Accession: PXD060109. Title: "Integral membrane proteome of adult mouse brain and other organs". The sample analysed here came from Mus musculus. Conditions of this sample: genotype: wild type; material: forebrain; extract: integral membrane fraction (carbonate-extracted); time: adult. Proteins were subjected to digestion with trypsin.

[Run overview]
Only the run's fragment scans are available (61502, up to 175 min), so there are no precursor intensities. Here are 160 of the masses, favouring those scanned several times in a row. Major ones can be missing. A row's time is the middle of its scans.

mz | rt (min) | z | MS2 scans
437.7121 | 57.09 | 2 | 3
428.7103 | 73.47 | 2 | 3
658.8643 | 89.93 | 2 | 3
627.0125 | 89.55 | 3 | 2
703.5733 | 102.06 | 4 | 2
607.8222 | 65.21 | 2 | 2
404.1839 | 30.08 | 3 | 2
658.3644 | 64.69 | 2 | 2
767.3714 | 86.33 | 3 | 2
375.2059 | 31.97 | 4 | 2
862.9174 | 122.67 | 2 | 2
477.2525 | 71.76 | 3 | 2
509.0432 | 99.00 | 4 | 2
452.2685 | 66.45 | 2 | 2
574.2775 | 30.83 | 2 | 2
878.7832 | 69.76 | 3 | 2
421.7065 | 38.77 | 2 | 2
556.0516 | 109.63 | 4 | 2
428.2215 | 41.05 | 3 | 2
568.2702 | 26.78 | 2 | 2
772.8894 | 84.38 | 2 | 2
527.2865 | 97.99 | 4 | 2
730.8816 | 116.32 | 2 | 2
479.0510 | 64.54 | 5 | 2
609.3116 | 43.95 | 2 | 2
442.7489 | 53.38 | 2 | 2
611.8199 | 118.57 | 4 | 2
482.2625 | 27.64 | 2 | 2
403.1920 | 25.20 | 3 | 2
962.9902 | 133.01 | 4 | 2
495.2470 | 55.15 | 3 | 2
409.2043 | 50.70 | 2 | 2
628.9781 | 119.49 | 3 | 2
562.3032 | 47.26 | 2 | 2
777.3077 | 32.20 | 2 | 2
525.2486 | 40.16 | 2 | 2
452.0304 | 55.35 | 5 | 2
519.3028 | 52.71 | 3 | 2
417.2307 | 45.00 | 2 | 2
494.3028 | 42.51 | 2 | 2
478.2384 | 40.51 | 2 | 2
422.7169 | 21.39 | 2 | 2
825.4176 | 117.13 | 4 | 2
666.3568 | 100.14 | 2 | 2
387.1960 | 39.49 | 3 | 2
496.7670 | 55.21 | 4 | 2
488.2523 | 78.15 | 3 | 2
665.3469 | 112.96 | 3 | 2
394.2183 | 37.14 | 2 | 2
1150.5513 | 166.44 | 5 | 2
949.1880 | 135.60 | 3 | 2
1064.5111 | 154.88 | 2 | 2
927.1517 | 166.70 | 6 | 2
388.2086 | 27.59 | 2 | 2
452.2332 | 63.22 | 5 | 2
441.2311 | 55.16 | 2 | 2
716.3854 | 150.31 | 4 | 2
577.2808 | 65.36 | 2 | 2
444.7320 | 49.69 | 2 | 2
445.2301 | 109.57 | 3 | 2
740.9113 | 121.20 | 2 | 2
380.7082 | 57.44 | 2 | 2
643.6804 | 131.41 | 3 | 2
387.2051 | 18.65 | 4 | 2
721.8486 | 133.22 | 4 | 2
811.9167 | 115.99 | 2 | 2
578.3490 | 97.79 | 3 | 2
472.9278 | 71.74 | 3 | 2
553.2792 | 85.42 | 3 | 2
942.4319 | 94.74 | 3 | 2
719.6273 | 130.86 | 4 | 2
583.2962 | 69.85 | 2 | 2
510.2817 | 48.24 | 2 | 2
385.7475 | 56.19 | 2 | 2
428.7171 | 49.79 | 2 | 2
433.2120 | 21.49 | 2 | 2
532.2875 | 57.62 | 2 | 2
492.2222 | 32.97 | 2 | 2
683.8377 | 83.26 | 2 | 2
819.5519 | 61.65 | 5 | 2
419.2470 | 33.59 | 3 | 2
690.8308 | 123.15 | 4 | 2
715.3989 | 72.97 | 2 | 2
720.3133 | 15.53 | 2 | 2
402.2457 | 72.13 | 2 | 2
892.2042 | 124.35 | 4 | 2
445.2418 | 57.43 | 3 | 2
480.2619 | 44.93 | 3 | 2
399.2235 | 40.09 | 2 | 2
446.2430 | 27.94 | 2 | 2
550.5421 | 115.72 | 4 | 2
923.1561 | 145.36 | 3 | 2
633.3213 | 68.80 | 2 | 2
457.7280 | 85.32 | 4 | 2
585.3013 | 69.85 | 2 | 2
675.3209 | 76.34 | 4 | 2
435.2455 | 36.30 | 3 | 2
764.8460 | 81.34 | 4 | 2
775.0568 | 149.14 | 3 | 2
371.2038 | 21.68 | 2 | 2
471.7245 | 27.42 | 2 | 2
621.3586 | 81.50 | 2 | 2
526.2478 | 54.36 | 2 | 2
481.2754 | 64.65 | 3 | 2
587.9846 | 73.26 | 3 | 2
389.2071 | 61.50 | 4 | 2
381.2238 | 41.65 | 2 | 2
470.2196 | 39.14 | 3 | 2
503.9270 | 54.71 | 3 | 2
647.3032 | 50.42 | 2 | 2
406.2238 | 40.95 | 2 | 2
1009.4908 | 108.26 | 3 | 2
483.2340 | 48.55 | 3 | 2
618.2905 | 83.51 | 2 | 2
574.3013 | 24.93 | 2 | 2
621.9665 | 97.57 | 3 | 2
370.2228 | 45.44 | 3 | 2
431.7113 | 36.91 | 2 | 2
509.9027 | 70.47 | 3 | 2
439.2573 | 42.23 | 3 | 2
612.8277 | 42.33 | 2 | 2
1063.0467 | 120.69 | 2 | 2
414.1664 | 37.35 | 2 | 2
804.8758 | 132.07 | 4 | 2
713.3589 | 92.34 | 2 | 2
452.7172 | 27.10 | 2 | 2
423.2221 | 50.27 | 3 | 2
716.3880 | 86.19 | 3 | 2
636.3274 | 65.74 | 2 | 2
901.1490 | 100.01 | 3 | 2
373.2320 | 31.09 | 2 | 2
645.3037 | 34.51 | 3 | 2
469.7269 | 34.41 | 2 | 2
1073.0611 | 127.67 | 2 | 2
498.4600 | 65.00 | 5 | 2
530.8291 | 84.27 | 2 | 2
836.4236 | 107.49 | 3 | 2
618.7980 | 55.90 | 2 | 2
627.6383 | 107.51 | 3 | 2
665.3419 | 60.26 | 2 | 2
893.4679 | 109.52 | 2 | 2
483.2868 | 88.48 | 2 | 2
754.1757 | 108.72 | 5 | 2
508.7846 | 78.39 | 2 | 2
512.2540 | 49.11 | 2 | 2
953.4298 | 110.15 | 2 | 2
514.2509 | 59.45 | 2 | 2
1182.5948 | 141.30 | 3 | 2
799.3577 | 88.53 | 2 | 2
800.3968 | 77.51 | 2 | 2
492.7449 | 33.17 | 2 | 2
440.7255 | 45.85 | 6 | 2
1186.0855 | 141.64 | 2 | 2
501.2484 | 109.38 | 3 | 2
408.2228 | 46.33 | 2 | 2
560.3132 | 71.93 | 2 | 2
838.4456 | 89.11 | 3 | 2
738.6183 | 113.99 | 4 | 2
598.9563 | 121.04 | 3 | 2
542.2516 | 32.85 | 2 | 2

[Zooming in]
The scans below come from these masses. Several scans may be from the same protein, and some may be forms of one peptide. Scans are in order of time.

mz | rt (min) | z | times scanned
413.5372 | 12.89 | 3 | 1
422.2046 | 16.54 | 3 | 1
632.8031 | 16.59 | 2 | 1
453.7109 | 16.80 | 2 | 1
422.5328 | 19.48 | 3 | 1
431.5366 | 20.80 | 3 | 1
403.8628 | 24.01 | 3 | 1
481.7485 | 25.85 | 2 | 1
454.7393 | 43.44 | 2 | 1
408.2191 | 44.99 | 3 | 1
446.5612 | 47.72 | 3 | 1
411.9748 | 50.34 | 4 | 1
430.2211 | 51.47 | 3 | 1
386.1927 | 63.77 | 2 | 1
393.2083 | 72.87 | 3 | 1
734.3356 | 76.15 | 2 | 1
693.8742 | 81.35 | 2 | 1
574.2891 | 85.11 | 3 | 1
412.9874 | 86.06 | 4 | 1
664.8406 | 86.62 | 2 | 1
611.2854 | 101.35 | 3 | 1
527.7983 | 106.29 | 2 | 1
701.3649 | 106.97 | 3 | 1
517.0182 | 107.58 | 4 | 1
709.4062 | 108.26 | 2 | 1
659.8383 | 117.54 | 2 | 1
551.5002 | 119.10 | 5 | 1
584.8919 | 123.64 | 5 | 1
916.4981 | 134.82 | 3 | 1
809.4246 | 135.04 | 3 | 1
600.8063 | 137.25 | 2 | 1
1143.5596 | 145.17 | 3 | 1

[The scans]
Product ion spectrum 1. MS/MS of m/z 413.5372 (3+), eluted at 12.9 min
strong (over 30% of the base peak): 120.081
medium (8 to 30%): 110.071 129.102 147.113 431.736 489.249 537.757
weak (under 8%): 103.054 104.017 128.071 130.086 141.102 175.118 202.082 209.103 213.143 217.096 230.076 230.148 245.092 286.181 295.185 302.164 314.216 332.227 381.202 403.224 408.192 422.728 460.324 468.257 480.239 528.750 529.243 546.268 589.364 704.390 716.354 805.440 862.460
Fragment assignments:
147.113	y1 +K
332.227	y2 +K[Carbamidomethyl]
460.324	y3 +K
589.364	y4 +E
295.185	y4^2
704.390	y5 +D
805.440	y6 +T
403.224	y6^2
862.460	y7 +G
431.736	y7^2
489.249	y8^2 +D
546.268	y9^2 +N
129.102	y1-H2O
130.086	y1-NH3
314.216	y2-H2O
286.181	y4-H2O^2
422.728	y7-H2O^2
480.239	y8-H2O^2
245.092	b2-NH3
202.082	internal ND-CO
230.076	internal ND
120.081	F immonium
Sequence: FNDGTDEKK[Carbamidomethyl]K, probability 90%
Source protein: ATP synthase F(1) complex subunit alpha, mitochondrial (Atp5f1a, Q03265)

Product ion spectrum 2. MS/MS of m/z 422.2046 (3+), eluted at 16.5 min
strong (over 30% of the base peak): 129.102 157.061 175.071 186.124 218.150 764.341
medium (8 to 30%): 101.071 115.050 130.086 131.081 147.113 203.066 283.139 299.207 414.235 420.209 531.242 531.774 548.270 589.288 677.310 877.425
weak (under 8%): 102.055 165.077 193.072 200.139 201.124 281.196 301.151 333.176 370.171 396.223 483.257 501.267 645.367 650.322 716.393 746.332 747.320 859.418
Fragment assignments:
147.113	y1 +K
218.150	y2 +A
333.176	y3 +D
420.209	y4 +S
548.270	y5 +Q
677.310	y6 +E
764.341	y7 +S
877.425	y8 +I
531.774	y10^2 +GK
589.288	y11^2 +D
203.066	b2 +SD
501.267	b5 +GKI
129.102	y1-H2O
130.086	y1-NH3
200.139	y2-H2O
201.124	y2-NH3
531.242	y5-NH3
746.332	y7-H2O
747.320	y7-NH3
859.418	y8-H2O
370.171	b4-H2O
483.257	b5-H2O
175.071	a2
186.124	internal GK
299.207	internal GKI
301.151	internal DGK
414.235	internal DGKI
101.071	Q immonium
102.055	E immonium
Sequence: SDGKISEQSDAK, probability 99%
Source protein: ATP synthase F(1) complex subunit alpha, mitochondrial (Atp5f1a, Q03265)

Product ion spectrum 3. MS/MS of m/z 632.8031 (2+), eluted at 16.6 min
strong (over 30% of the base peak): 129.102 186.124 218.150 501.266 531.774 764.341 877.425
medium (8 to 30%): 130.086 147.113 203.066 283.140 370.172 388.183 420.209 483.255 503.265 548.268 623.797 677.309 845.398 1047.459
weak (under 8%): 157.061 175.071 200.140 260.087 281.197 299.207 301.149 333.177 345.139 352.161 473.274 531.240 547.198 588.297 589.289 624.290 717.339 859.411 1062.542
The same neutral mass as scan 2, in a different charge state and at about the same time. The peaks in common include scan 2's y3, y4, y5, y6, y7, y8, y10^2 and y11^2.
Fragment assignments:
147.113	y1 +K
218.150	y2 +A
333.177	y3 +D
420.209	y4 +S
548.268	y5 +Q
677.309	y6 +E
764.341	y7 +S
877.425	y8 +I
503.265	y9^2 +K
1062.542	y10 +G
531.774	y10^2
589.289	y11^2 +D
203.066	b2 +SD
260.087	b3 +G
388.183	b4 +K
501.266	b5 +I
588.297	b6 +S
717.339	b7 +E
845.398	b8 +Q
1047.459	b10 +SD
129.102	y1-H2O
130.086	y1-NH3
200.140	y2-H2O
531.240	y5-NH3
859.411	y8-H2O
370.172	b4-H2O
483.255	b5-H2O
175.071	a2
473.274	a5
623.797	precursor-H2O^2
624.290	precursor-NH3^2
186.124	internal GK
299.207	internal GKI
301.149	internal DGK
345.139	internal SEQ
Sequence: SDGKISEQSDAK, probability 99%
Source protein: ATP synthase F(1) complex subunit alpha, mitochondrial (Atp5f1a, Q03265)

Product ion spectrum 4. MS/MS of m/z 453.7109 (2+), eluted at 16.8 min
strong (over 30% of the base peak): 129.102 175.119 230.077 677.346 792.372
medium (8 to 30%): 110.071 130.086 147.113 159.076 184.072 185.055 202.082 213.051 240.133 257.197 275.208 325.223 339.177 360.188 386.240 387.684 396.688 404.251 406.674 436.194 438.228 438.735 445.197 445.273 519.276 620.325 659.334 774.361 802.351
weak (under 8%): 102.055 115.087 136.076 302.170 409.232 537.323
Fragment assignments:
147.113	y1 +K
275.208	y2 +K
404.251	y3 +E
519.276	y4 +D
620.325	y5 +T
677.346	y6 +G
339.177	y6^2
792.372	y7 +D
396.688	y7^2
230.077	b2 +ND
129.102	y1-H2O
130.086	y1-NH3
257.197	y2-H2O
386.240	y3-H2O
659.334	y6-H2O
774.361	y7-H2O
387.684	y7-H2O^2
213.051	b2-NH3
202.082	a2
445.197	precursor-NH3^2
159.076	internal GT
102.055	E immonium
Sequence: NDGTDEKK, probability 99%
Source protein: ATP synthase F(1) complex subunit alpha, mitochondrial (Atp5f1a, Q03265)

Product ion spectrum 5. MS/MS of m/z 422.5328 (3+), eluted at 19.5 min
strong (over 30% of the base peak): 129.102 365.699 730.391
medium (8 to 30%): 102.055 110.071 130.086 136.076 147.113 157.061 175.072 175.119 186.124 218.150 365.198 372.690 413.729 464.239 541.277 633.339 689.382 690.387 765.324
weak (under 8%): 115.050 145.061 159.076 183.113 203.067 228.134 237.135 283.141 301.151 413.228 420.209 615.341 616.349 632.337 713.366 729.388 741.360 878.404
Compared with scan 2, this peptide measures about 0.98 Da heavier. The peaks in common include that scan's b2, y1, y2 and y4. Shifted by that mass: scan 2's y7 to 765.324, y8 to 878.404.
Fragment assignments:
147.113	y1 +K
218.150	y2 +A
420.209	y4 +SD
765.324	y7 +SEQ[Deamidated]
878.404	y8 +I
203.067	b2 +SD
129.102	y1-H2O
130.086	y1-NH3
175.072	a2
102.055	E immonium
Sequence: SDGKISEQ[Deamidated]SDAK, probability 95%
Source protein: ATP synthase F(1) complex subunit alpha, mitochondrial (Atp5f1a, Q03265)

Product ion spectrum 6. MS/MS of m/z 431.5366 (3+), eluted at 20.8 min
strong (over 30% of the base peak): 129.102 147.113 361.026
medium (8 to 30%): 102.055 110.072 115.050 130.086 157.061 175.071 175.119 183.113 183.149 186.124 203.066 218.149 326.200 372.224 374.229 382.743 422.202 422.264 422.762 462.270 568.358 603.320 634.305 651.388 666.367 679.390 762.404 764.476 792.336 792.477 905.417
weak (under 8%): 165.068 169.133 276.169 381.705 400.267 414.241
Fragment assignments:
147.113	y1 +K
218.149	y2 +A
792.336	y7
905.417	y8 +I
203.066	b2 +SD
129.102	y1-H2O
130.086	y1-NH3
175.071	a2
102.055	E immonium
Sequence: SDGKISEQS[Formyl]DAK, probability 20%; alternatively SDGKIS[Formyl]EQSDAK, probability 20%; alternatively something else, probability 60%
Positional isomers that this scan does not fully resolve.
Source protein: ATP synthase F(1) complex subunit alpha, mitochondrial (Atp5f1a, Q03265), if the peptide is right

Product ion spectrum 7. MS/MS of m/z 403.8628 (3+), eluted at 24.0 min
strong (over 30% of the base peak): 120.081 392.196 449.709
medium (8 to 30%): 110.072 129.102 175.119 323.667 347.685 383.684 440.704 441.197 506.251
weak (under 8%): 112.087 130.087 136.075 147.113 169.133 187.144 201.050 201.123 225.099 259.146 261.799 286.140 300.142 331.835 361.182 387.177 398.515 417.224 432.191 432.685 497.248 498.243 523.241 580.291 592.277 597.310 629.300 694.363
Fragment assignments:
147.113	y1 +K
129.102	y1-H2O
130.087	y1-NH3
523.241	b9-H2O^2
120.081	F immonium
Sequence: [Formyl]-FNDGTDEKKK, probability 10%; alternatively FNDGTDEK[Formyl]KK, probability 10%; alternatively FNDGT[Formyl]DEKKK, probability 5%; alternatively something else, probability 75%
Positional isomers that this scan does not fully resolve.
Source protein: ATP synthase F(1) complex subunit alpha, mitochondrial (Atp5f1a, Q03265), if the peptide is right

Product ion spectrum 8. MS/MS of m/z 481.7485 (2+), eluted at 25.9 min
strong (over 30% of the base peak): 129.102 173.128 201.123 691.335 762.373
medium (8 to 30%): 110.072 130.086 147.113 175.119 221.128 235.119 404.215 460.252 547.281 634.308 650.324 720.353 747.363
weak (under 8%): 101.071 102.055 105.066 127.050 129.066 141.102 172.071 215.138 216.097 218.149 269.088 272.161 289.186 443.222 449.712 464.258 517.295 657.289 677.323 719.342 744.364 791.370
Fragment assignments:
175.119	y1 +R
460.252	y4 +PST
547.281	y5 +S
634.308	y6 +S
691.335	y7 +G
762.373	y8 +A
201.123	b2 +SL
272.161	b3 +A
443.222	y4-NH3
744.364	y8-H2O
173.128	a2
101.071	internal AG-CO
129.066	internal AG
216.097	internal AGS
Sequence: SLAGSSPSTR, probability 99%
Source protein: Rho GTPase-activating protein 33 (Arhgap33, Q80YF9)

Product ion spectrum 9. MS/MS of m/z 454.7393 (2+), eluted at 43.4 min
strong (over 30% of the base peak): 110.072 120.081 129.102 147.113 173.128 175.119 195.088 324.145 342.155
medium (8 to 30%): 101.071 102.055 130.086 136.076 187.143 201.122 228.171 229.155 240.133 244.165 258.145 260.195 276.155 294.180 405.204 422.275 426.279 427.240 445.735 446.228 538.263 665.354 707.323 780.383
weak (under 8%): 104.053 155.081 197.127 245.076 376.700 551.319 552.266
Fragment assignments:
147.113	y1 +K
276.155	y2 +E
405.204	y3 +E
552.266	y4 +F
665.354	y5 +I
780.383	y6 +D
129.102	y1-H2O
130.086	y1-NH3
258.145	y2-H2O
445.735	precursor-H2O^2
446.228	precursor-NH3^2
102.055	E immonium
120.081	F immonium
Sequence: KDIFEEK, probability 90%

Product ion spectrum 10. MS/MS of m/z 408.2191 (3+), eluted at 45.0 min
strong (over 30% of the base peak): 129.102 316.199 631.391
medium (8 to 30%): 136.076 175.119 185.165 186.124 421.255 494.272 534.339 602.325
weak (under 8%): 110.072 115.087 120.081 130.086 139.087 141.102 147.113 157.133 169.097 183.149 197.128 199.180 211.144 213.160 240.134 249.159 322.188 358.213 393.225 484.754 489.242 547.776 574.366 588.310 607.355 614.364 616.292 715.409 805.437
Fragment assignments:
175.119	y1 +R
322.188	y2 +F
393.225	y3 +A
494.272	y4 +T
607.355	y5 +L
547.776	y9^2
616.292	b5
120.081	F immonium
Sequence: KDDEKLTAFR, probability 90%
Source protein: NADH dehydrogenase [ubiquinone] 1 beta subcomplex subunit 1 (Ndufb1, P0DN34)

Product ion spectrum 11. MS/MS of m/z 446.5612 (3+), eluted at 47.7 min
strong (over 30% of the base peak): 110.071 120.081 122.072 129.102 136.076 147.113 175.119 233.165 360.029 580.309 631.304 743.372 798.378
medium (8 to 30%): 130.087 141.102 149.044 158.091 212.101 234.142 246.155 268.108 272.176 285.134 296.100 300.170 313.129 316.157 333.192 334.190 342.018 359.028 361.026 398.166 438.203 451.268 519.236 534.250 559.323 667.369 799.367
Fragment assignments:
175.119	y1 +R
246.155	y2 +A
559.323	y5 +LAE
519.236	b5
158.091	y1-NH3
438.203	b8-NH3^2
136.076	Y immonium
Sequence: SKSDTPYLAEAR, probability 90%
Source protein: Phosphatase and actin regulator 1 (Phactr1, Q2M3X8)

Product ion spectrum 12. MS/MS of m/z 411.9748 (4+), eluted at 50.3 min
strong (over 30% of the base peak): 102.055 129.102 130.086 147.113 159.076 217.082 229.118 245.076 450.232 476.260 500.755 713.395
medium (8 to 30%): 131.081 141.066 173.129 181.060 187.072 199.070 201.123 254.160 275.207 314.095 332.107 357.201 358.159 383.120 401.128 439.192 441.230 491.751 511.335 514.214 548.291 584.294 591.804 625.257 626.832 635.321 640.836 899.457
Fragment assignments: no ion series assigned
Sequence: not identified

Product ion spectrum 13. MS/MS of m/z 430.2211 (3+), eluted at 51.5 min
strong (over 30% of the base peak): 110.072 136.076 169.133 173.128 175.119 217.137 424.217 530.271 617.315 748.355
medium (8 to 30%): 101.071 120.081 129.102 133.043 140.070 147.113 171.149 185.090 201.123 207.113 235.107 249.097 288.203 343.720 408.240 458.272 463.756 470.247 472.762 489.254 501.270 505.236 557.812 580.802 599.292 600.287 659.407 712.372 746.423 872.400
Fragment assignments:
175.119	y1 +R
288.203	y2 +L
343.720	y5^2 +RLE
408.240	y6^2 +E
472.762	y7^2 +E
530.271	y8^2 +D
580.802	y9^2 +T
872.400	b7
463.756	y7-H2O^2
101.071	a1
424.217	precursor-H2O^3
Sequence: QTDEERLELR, probability 99%
Source protein: Phosphatase and actin regulator 1 (Phactr1, Q2M3X8)

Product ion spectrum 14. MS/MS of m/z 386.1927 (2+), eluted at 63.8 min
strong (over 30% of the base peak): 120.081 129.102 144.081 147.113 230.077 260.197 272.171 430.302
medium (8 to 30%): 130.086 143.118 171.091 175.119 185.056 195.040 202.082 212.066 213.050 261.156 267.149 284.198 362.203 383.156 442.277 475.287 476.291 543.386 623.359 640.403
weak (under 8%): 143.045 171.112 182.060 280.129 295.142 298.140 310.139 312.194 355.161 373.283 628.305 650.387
Fragment assignments: no ion series assigned
Sequence: no peptide assigned

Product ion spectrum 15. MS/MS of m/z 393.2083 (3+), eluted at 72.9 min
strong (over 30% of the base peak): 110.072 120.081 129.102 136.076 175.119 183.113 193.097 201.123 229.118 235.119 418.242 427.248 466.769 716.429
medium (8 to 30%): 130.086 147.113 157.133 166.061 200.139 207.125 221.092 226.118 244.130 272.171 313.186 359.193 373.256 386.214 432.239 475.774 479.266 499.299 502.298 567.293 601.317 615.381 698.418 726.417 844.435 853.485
Fragment assignments:
147.113	y1 +K
359.193	y3 +PS[Formyl]
601.317	y5 +LE
844.435	y7 +DK
479.266	y8^2 +L
221.092	b2 +GY
129.102	y1-H2O
130.086	y1-NH3
244.130	y2-H2O
193.097	a2
136.076	Y immonium
Sequence: GYLDKLEPS[Formyl]K, probability 75%; alternatively something else, probability 25%
Source protein: ATP synthase F(1) complex subunit alpha, mitochondrial (Atp5f1a, Q03265), if the peptide is right

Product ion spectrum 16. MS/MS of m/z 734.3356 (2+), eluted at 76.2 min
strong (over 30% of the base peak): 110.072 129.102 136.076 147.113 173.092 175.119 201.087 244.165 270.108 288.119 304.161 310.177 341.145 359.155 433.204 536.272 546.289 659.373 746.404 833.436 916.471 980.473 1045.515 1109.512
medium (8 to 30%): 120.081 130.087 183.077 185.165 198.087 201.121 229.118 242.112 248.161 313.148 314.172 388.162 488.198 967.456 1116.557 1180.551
Fragment assignments:
175.119	y1 +R
304.161	y2 +E
433.204	y3 +E
546.289	y4 +L
659.373	y5 +I
746.404	y6 +S
833.436	y7 +S
980.473	y8 +M[Oxidation]
1109.512	y9 +E
1180.551	y10 +A
288.119	b3 +[Formyl]-TGT
359.155	b4 +A
488.198	b5 +E
916.471	y8-CH4SO
1045.515	y9-CH4SO
1116.557	y10-CH4SO
270.108	b3-H2O
341.145	b4-H2O
173.092	internal TA
183.077	internal AE-H2O
201.087	internal AE
Sequence: [Formyl]-TGTAEM[Oxidation]SSILEER, probability 90%
Source protein: ATP synthase F(1) complex subunit alpha, mitochondrial (Atp5f1a, Q03265)

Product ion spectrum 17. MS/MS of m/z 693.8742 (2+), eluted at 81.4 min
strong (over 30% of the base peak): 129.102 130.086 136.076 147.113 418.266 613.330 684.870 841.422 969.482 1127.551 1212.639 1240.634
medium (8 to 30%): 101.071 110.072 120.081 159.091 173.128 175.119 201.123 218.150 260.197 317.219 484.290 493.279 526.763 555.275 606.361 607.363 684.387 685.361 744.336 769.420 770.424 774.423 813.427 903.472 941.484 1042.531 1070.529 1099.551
Fragment assignments:
147.113	y1 +K
260.197	y2 +I
317.219	y3 +G
418.266	y4 +T
774.423	y7 +PMQ
484.290	b4
613.330	b5 +E
841.422	b7 +PM
969.482	b8 +Q
1070.529	b9 +T
1127.551	b10 +G
1240.634	b11 +I
129.102	y1-H2O
130.086	y1-NH3
1042.531	y9-NH3
526.763	b9-H2O^2
555.275	b10-H2O^2
201.123	a2
813.427	a7
941.484	a8
1099.551	a10
1212.639	a11
684.870	precursor-H2O^2
685.361	precursor-NH3^2
101.071	Q immonium
Sequence: [Formyl]-ISVREPMQTGIK, probability 80%; alternatively something else, probability 20%
Source protein: ATP synthase F(1) complex subunit alpha, mitochondrial (Atp5f1a, Q03265), if the peptide is right

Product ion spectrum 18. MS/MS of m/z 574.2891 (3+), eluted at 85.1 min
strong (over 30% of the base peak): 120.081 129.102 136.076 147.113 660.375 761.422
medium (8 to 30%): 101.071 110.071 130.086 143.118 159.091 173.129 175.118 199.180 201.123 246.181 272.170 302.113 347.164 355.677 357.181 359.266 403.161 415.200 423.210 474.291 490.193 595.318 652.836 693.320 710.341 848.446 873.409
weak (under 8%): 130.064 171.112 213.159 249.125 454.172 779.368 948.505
Fragment assignments:
147.113	y1 +K
246.181	y2 +V
359.266	y3 +I
474.291	y4 +D
660.375	y5 +W
761.422	y6 +T
848.446	y7 +S
595.318	b5
710.341	b6 +D
355.677	b6^2
873.409	b7 +Y
129.102	y1-H2O
130.086	y1-NH3
693.320	b6-NH3
347.164	b6-NH3^2
779.368	b13-NH3^2
213.159	internal IV
302.113	internal WD
403.161	internal TWD
415.200	internal WDI
490.193	internal STWD
110.071	H immonium
136.076	Y immonium
159.091	W immonium
Sequence: KTHIDDYSTWDIVK, probability 99%
Source protein: Palmitoyltransferase ZDHHC17 (Zdhhc17, Q80TN5)

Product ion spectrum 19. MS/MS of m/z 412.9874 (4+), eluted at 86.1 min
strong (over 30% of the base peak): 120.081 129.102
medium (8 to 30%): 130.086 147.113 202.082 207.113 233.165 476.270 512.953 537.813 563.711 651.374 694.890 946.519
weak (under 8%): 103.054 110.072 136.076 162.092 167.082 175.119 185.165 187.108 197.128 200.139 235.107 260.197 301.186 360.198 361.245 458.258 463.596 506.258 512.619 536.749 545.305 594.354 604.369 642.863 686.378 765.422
Fragment assignments:
147.113	y1 +K
260.197	y2 +L
361.245	y3 +T
476.270	y4 +D
604.369	y5 +K
946.519	y8 +DNL
537.813	y9^2 +K
594.354	y10^2 +L
651.374	y11^2 +N
694.890	y12^2 +S
463.596	y12^3
512.619	y13^3 +F
129.102	y1-H2O
130.086	y1-NH3
458.258	y4-H2O
642.863	y11-NH3^2
233.165	a2
202.082	internal SN
207.113	internal FS-CO
235.107	internal FS
120.081	F immonium
512.953	y13^3+i
Sequence: LFSNLKDNLKDTLK, probability 99%
Source protein: Auxilin (Dnajc6, Q80TZ3)

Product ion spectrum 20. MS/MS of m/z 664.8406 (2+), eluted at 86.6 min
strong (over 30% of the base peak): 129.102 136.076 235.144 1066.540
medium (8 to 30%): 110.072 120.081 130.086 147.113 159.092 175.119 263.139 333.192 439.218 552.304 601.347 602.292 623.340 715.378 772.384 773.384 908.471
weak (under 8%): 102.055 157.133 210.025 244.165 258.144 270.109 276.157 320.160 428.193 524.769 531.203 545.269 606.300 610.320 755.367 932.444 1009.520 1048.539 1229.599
Fragment assignments: no ion series assigned
Sequence: not identified

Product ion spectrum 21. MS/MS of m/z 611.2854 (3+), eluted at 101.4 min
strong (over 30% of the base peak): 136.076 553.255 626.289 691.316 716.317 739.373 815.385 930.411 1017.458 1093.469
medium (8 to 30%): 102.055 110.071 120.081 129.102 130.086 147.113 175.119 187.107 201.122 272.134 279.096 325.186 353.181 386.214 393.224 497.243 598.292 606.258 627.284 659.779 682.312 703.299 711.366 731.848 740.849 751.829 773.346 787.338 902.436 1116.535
Fragment assignments:
175.119	y1 +R
393.224	y3 +FA
553.255	y4 +C[Carbamidomethyl]
716.317	y5 +Y
815.385	y6 +V
930.411	y7 +D
1093.469	y8 +Y
272.134	b2 +RD
497.243	b4 +PQ
626.289	b5 +E
739.373	b6 +L
902.436	b7 +Y
1017.458	b8 +D
1116.535	b9 +V
598.292	a5
279.096	internal YD
102.055	E immonium
120.081	F immonium
136.076	Y immonium
Sequence: RDPQELYDVYC[Carbamidomethyl]FAR, probability 99%
Source protein: Neurocan core protein (Ncan, P55066)

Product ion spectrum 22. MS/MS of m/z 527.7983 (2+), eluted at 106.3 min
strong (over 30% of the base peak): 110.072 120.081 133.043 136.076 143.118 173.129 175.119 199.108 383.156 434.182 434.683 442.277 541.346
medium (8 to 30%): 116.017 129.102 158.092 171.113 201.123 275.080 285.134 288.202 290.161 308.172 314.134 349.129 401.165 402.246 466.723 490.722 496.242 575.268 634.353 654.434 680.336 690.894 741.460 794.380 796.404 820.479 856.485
Fragment assignments:
175.119	y1 +R
442.277	y4 +PIG
541.346	y5 +V
654.434	y6 +L
741.460	y7 +S
856.485	y8 +D
199.108	b2 +[Formyl]-AV
314.134	b3 +D
401.165	b4 +S
158.092	y1-NH3
383.156	b4-H2O
496.242	b5-H2O
171.113	a2
Sequence: [Formyl]-AVDSLVPIGR, probability 85%; alternatively something else, probability 15%
Source protein: ATP synthase F(1) complex subunit alpha, mitochondrial (Atp5f1a, Q03265)

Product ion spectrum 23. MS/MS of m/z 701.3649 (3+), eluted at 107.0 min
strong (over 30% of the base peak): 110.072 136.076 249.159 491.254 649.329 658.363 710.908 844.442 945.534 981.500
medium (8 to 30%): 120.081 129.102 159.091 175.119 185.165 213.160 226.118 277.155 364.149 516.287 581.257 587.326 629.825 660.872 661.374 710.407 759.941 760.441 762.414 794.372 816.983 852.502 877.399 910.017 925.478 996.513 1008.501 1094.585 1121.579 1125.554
Fragment assignments:
175.119	y1 +R
516.287	y4 +INN
587.326	y5 +A
658.363	y6 +A
844.442	y7 +W
981.500	y8 +H
491.254	y8^2
1094.585	y9 +L
581.257	b5
794.372	b7 +NV
1008.501	b9 +TL
1121.579	b10 +L
629.825	b11^2 +H
877.399	b8-H2O
110.072	H immonium
159.091	W immonium
Sequence: [Gln->pyro-Glu]-QPDKENVTLLHWAAINNR, probability 99%
Source protein: Palmitoyltransferase ZDHHC17 (Zdhhc17, Q80TN5)

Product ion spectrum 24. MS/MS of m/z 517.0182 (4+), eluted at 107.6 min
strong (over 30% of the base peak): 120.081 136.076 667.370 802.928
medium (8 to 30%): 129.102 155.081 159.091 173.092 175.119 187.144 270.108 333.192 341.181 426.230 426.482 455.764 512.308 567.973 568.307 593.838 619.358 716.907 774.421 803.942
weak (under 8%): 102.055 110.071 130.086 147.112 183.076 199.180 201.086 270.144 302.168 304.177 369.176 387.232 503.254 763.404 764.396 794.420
Fragment assignments:
175.119	y1 +R
387.232	y6^2
455.764	y7^2 +H
304.177	y7^3
512.308	y8^2 +L
593.838	y9^2 +Y
667.370	y10^2 +F
716.907	y11^2 +V
774.421	y12^2 +D
802.928	y13^2 +G
567.973	y14^3 +P
426.230	y14^4
201.086	b2 +EA
794.420	y13-NH3^2
183.076	b2-H2O
102.055	a1
173.092	a2
155.081	internal PG
270.108	internal PGD
369.176	internal PGDV
110.071	H immonium
120.081	F immonium
136.076	Y immonium
426.482	y14^4+i
568.307	y14^3+i
Sequence: EAYPGDVFYLHSRLLER, probability 99%
Source protein: ATP synthase F(1) complex subunit alpha, mitochondrial (Atp5f1a, Q03265)

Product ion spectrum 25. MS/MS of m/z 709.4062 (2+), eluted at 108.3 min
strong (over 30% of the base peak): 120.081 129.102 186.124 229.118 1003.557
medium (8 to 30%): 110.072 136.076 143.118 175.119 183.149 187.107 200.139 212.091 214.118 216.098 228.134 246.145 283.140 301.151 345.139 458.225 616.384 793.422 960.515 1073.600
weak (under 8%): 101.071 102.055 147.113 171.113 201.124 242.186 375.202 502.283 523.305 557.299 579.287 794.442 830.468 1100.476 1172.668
Fragment assignments:
246.145	y2 +NL
242.186	b2 +LK
616.384	b5 +QFV
960.515	b8 +SQE
1073.600	b9 +L
1172.668	b10 +V
228.134	y2-H2O
229.118	y2-NH3
345.139	internal SQE
375.202	internal QFV
458.225	internal SQEL
101.071	Q immonium
102.055	E immonium
120.081	F immonium
Sequence: LKQFVSQELVNL, probability 90%
Source protein: Alpha/beta hydrolase domain-containing protein 17B (Abhd17b, Q7M759)

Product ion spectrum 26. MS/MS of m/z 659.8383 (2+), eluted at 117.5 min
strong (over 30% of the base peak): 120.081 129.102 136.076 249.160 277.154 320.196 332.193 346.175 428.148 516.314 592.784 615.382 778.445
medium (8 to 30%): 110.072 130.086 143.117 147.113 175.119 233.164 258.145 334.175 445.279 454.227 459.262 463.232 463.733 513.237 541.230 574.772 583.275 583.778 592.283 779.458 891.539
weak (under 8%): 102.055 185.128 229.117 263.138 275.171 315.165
Fragment assignments:
147.113	y1 +K
275.171	y2 +Q
332.193	y3 +G
445.279	y4 +I
516.314	y5 +A
615.382	y6 +V
778.445	y7 +Y
277.154	b2 +LY
428.148	b3 +C[Trioxidation]
541.230	b4 +I
129.102	y1-H2O
130.086	y1-NH3
258.145	y2-NH3
315.165	y3-NH3
249.160	a2
513.237	a4
185.128	internal AI
263.138	internal YV
334.175	internal YVA
136.076	Y immonium
Sequence: LYC[Trioxidation]IYVAIGQK, probability 90%
Source protein: ATP synthase F(1) complex subunit alpha, mitochondrial (Atp5f1a, Q03265)

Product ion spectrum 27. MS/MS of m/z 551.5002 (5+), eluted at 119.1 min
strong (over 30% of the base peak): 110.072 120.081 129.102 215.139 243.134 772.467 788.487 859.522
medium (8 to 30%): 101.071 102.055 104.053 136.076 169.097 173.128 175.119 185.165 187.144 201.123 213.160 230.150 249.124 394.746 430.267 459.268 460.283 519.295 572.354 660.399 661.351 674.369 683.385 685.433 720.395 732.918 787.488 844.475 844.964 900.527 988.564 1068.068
Fragment assignments:
175.119	y1 +R
459.268	y4 +GNI
572.354	y5 +L
685.433	y6 +L
772.467	y7 +S
900.527	y8 +Q
519.295	y9^2 +H
683.385	y12^2 +ISQ
732.918	y13^2 +V
844.964	y15^2 +SH
1068.068	y19^2
215.139	b2 +IT
661.351	b17^3
187.144	a2
173.128	internal LS-CO
185.165	internal VI-CO
201.123	internal LS
213.160	internal VI
230.150	internal TK
101.071	Q immonium
102.055	E immonium
110.072	H immonium
120.081	F immonium
Sequence: ITKFEN[Deamidated]AFLSHVISQHQSLLGNIR, probability 90%
Source protein: ATP synthase F(1) complex subunit alpha, mitochondrial (Atp5f1a, Q03265)

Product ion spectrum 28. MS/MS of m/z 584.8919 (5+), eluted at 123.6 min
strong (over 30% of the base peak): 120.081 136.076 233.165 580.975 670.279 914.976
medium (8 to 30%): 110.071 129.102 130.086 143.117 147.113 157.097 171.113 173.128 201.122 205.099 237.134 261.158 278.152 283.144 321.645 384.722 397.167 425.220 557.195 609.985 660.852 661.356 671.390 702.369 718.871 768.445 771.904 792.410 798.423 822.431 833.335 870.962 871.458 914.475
Fragment assignments:
147.113	y1 +K
278.152	y2 +M
425.220	y3 +F
771.904	y13^2
822.431	y14^2 +T
870.962	y15^2 +P
580.975	y15^3
914.475	y16^2 +S
609.985	y16^3
237.134	b2 +VH
397.167	b3 +C[Carbamidomethyl]
557.195	b4 +C[Carbamidomethyl]
670.279	b5 +L
833.335	b6 +Y
129.102	y1-H2O
130.086	y1-NH3
173.128	internal IS-CO
201.122	internal IS
233.165	internal FI-CO
261.158	internal FI
110.071	H immonium
120.081	F immonium
136.076	Y immonium
871.458	y15^2+i
914.976	y16^2+i
Sequence: VHC[Carbamidomethyl]C[Carbamidomethyl]LYFISPTGHSLRPLDLEFMK, probability 99%
Source protein: Neuronal-specific septin-3 (Septin3, Q9Z1S5)

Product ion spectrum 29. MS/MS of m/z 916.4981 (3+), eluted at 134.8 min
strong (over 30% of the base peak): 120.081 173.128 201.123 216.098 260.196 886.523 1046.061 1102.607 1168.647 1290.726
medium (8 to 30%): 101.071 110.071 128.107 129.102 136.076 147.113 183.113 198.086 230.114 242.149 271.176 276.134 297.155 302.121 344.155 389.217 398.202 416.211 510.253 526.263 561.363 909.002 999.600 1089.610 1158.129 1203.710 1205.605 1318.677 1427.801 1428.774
Fragment assignments:
147.113	y1 +K
260.196	y2 +L
561.363	y5 +TTV
886.523	y8 +PLD
999.600	y9 +I
1203.710	y11 +GF
1290.726	y12 +S
1427.801	y13 +H
1046.061	y18^2
1102.607	y19^2 +I
201.123	b2 +VT
416.211	b4 +NT
129.102	y1-H2O
1158.129	y20-NH3^2
183.113	b2-H2O
297.155	b3-H2O
398.202	b4-H2O
526.263	b5-H2O
173.128	a2
198.086	internal TN-H2O
216.098	internal TN
230.114	internal TQ
242.149	internal QI
276.134	internal FQ
344.155	internal NTQ
389.217	internal QIF
101.071	Q immonium
110.071	H immonium
120.081	F immonium
Sequence: VTNTQIFQLQFHSGFIPLDTTVLK, probability 99%
Source protein: Auxilin (Dnajc6, Q80TZ3)

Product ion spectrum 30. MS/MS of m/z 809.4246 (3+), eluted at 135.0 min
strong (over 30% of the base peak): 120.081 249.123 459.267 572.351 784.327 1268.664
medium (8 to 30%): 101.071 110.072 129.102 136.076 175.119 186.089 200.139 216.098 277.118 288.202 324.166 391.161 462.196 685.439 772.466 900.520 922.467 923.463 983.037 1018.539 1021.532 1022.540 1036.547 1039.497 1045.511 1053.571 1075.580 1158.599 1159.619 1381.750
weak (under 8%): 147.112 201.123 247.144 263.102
Relative to scan 27, this peptide measures about 327.21 Da lighter. Shared peaks include that scan's y1, y4, y5, y6, y7 and y8.
Fragment assignments:
175.119	y1 +R
288.202	y2 +I
459.267	y4 +GN
572.351	y5 +L
685.439	y6 +L
772.466	y7 +S
900.520	y8 +Q
1053.571	y9 +H[Oxidation]
1268.664	y11 +SQ
1381.750	y12 +I
983.037	y17^2
1018.539	y18^2 +A
1075.580	y19^2 +N
277.118	b2 +FE
391.161	b3 +N
462.196	b4 +A
1045.511	b9
1158.599	b10 +I
1036.547	y9-NH3
249.123	a2
186.089	internal NA
201.123	internal LS
216.098	internal SQ
324.166	internal SHV
101.071	Q immonium
110.072	H immonium
120.081	F immonium
Sequence: FENAFLSHVISQH[Oxidation]QSLLGNIR, probability 90%
Source protein: ATP synthase F(1) complex subunit alpha, mitochondrial (Atp5f1a, Q03265)

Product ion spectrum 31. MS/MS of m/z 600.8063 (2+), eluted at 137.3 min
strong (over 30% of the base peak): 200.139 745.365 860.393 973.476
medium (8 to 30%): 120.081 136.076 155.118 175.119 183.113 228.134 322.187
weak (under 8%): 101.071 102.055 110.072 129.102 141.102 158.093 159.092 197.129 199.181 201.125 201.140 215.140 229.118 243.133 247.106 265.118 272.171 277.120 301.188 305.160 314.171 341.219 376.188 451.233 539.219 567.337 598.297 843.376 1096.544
Fragment assignments:
175.119	y1 +R
322.187	y2 +F
451.233	y3 +E
598.297	y4 +F
745.365	y5 +F
860.393	y6 +D
973.476	y7 +I
228.134	b2 +NI
341.219	b3 +I
158.093	y1-NH3
305.160	y2-NH3
200.139	a2
201.125	internal ID-CO
229.118	internal ID
277.120	internal FE
376.188	internal IDF
102.055	E immonium
120.081	F immonium
Sequence: NIIDFFEFR, probability 99%
Source protein: Palmitoyltransferase ZDHHC17 (Zdhhc17, Q80TN5)

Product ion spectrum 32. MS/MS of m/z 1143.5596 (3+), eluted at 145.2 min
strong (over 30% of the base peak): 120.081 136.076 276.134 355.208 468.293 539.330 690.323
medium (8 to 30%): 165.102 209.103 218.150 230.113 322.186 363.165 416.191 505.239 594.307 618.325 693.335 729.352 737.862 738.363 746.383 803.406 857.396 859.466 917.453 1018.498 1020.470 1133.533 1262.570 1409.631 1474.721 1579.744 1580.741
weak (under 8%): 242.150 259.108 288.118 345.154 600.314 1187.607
Fragment assignments:
218.150	y2 +AK
355.208	y3 +H
468.293	y4 +I
539.330	y5 +A
690.323	y6 +C[Trioxidation]
803.406	y7 +L
917.453	y8 +N
1018.498	y9 +T
1133.533	y10 +D
1262.570	y11 +E
1409.631	y12 +F
1579.744	y14 +GL
276.134	b2 +FQ
363.165	b3 +S
505.239	b5 +AA
618.325	b6 +I
746.383	b8 +GA
859.466	b9 +L
1187.607	b12 +QEA
1474.721	b15 +SEA
259.108	b2-NH3
345.154	b3-H2O
416.191	b4-H2O
600.314	b6-H2O
729.352	b8-NH3
209.103	internal HA
230.113	internal SAA
242.150	internal LQ
288.118	internal EAS
322.186	internal AIH
120.081	F immonium
136.076	Y immonium
1580.741	y14+i
Sequence: FQSAAIGALQEASEAYLVGLFEDTNLC[Trioxidation]AIHAK, probability 90%
Source protein: Histone H3.3 (H3-3a, P84244) (or a close relative)

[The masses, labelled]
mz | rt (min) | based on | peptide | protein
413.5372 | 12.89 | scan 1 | FNDGTDEKK[Carbamidomethyl]K | Atp5f1a
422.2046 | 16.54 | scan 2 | SDGKISEQSDAK | Atp5f1a
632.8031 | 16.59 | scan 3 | SDGKISEQSDAK | Atp5f1a
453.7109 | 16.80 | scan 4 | NDGTDEKK | Atp5f1a
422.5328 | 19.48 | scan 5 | SDGKISEQ[Deamidated]SDAK | Atp5f1a
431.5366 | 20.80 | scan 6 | SDGKISEQS[Formyl]DAK (only a guess) | Atp5f1a, if the peptide is right
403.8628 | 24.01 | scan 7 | [Formyl]-FNDGTDEKKK (only a guess) | Atp5f1a, if the peptide is right
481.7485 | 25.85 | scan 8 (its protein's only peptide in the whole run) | SLAGSSPSTR | Arhgap33 (rests on one peptide)
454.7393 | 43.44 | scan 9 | KDIFEEK | -
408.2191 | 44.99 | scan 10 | KDDEKLTAFR | Ndufb1
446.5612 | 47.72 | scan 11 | SKSDTPYLAEAR | Phactr1
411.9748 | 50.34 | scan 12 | no label | -
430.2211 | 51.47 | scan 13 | QTDEERLELR | Phactr1
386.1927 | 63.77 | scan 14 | no label | -
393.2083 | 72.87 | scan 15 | GYLDKLEPS[Formyl]K (uncertain) | Atp5f1a, if the peptide is right
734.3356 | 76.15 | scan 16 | [Formyl]-TGTAEM[Oxidation]SSILEER | Atp5f1a
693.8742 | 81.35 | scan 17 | [Formyl]-ISVREPMQTGIK (uncertain) | Atp5f1a, if the peptide is right
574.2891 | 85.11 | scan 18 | KTHIDDYSTWDIVK | Zdhhc17
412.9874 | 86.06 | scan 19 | LFSNLKDNLKDTLK | Dnajc6
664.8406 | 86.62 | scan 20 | no label | -
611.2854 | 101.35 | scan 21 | RDPQELYDVYC[Carbamidomethyl]FAR | Ncan
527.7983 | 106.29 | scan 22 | [Formyl]-AVDSLVPIGR | Atp5f1a
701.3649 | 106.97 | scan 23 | [Gln->pyro-Glu]-QPDKENVTLLHWAAINNR | Zdhhc17
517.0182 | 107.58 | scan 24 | EAYPGDVFYLHSRLLER | Atp5f1a
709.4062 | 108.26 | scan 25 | LKQFVSQELVNL | Abhd17b
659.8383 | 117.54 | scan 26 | LYC[Trioxidation]IYVAIGQK | Atp5f1a
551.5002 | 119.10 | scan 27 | ITKFEN[Deamidated]AFLSHVISQHQSLLGNIR | Atp5f1a
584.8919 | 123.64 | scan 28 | VHC[Carbamidomethyl]C[Carbamidomethyl]LYFISPTGHSLRPLDLEFMK | Septin3
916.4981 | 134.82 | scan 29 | VTNTQIFQLQFHSGFIPLDTTVLK | Dnajc6
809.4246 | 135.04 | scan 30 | FENAFLSHVISQH[Oxidation]QSLLGNIR | Atp5f1a
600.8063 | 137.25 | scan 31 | NIIDFFEFR | Zdhhc17
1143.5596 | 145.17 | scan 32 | FQSAAIGALQEASEAYLVGLFEDTNLC[Trioxidation]AIHAK | H3-3a (or a close relative)

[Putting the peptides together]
- Scans 1, 2, 3, 4, 5, 16, 22, 24, 26, 27 and 30: 9 peptides of ATP synthase F(1) complex subunit alpha, mitochondrial (Atp5f1a, Q03265). These scans cover residues 46-58, 195-204, 232-252, 335-351 and 504-539 of its 553 residues. Scans 6, 7, 15 and 17 may belong here too.
- Scans 11 and 13: 2 peptides of Phosphatase and actin regulator 1 (Phactr1, Q2M3X8). These scans cover residues 65-76 and 446-455 of its 580 residues.
- Scans 18, 23 and 31: 3 peptides of Palmitoyltransferase ZDHHC17 (Zdhhc17, Q80TN5). These scans cover residues 50-63, 85-102 and 593-601 of its 632 residues.
- Scans 19 and 29: 2 peptides of Auxilin (Dnajc6, Q80TZ3). These scans cover residues 58-71 and 340-363 of its 938 residues.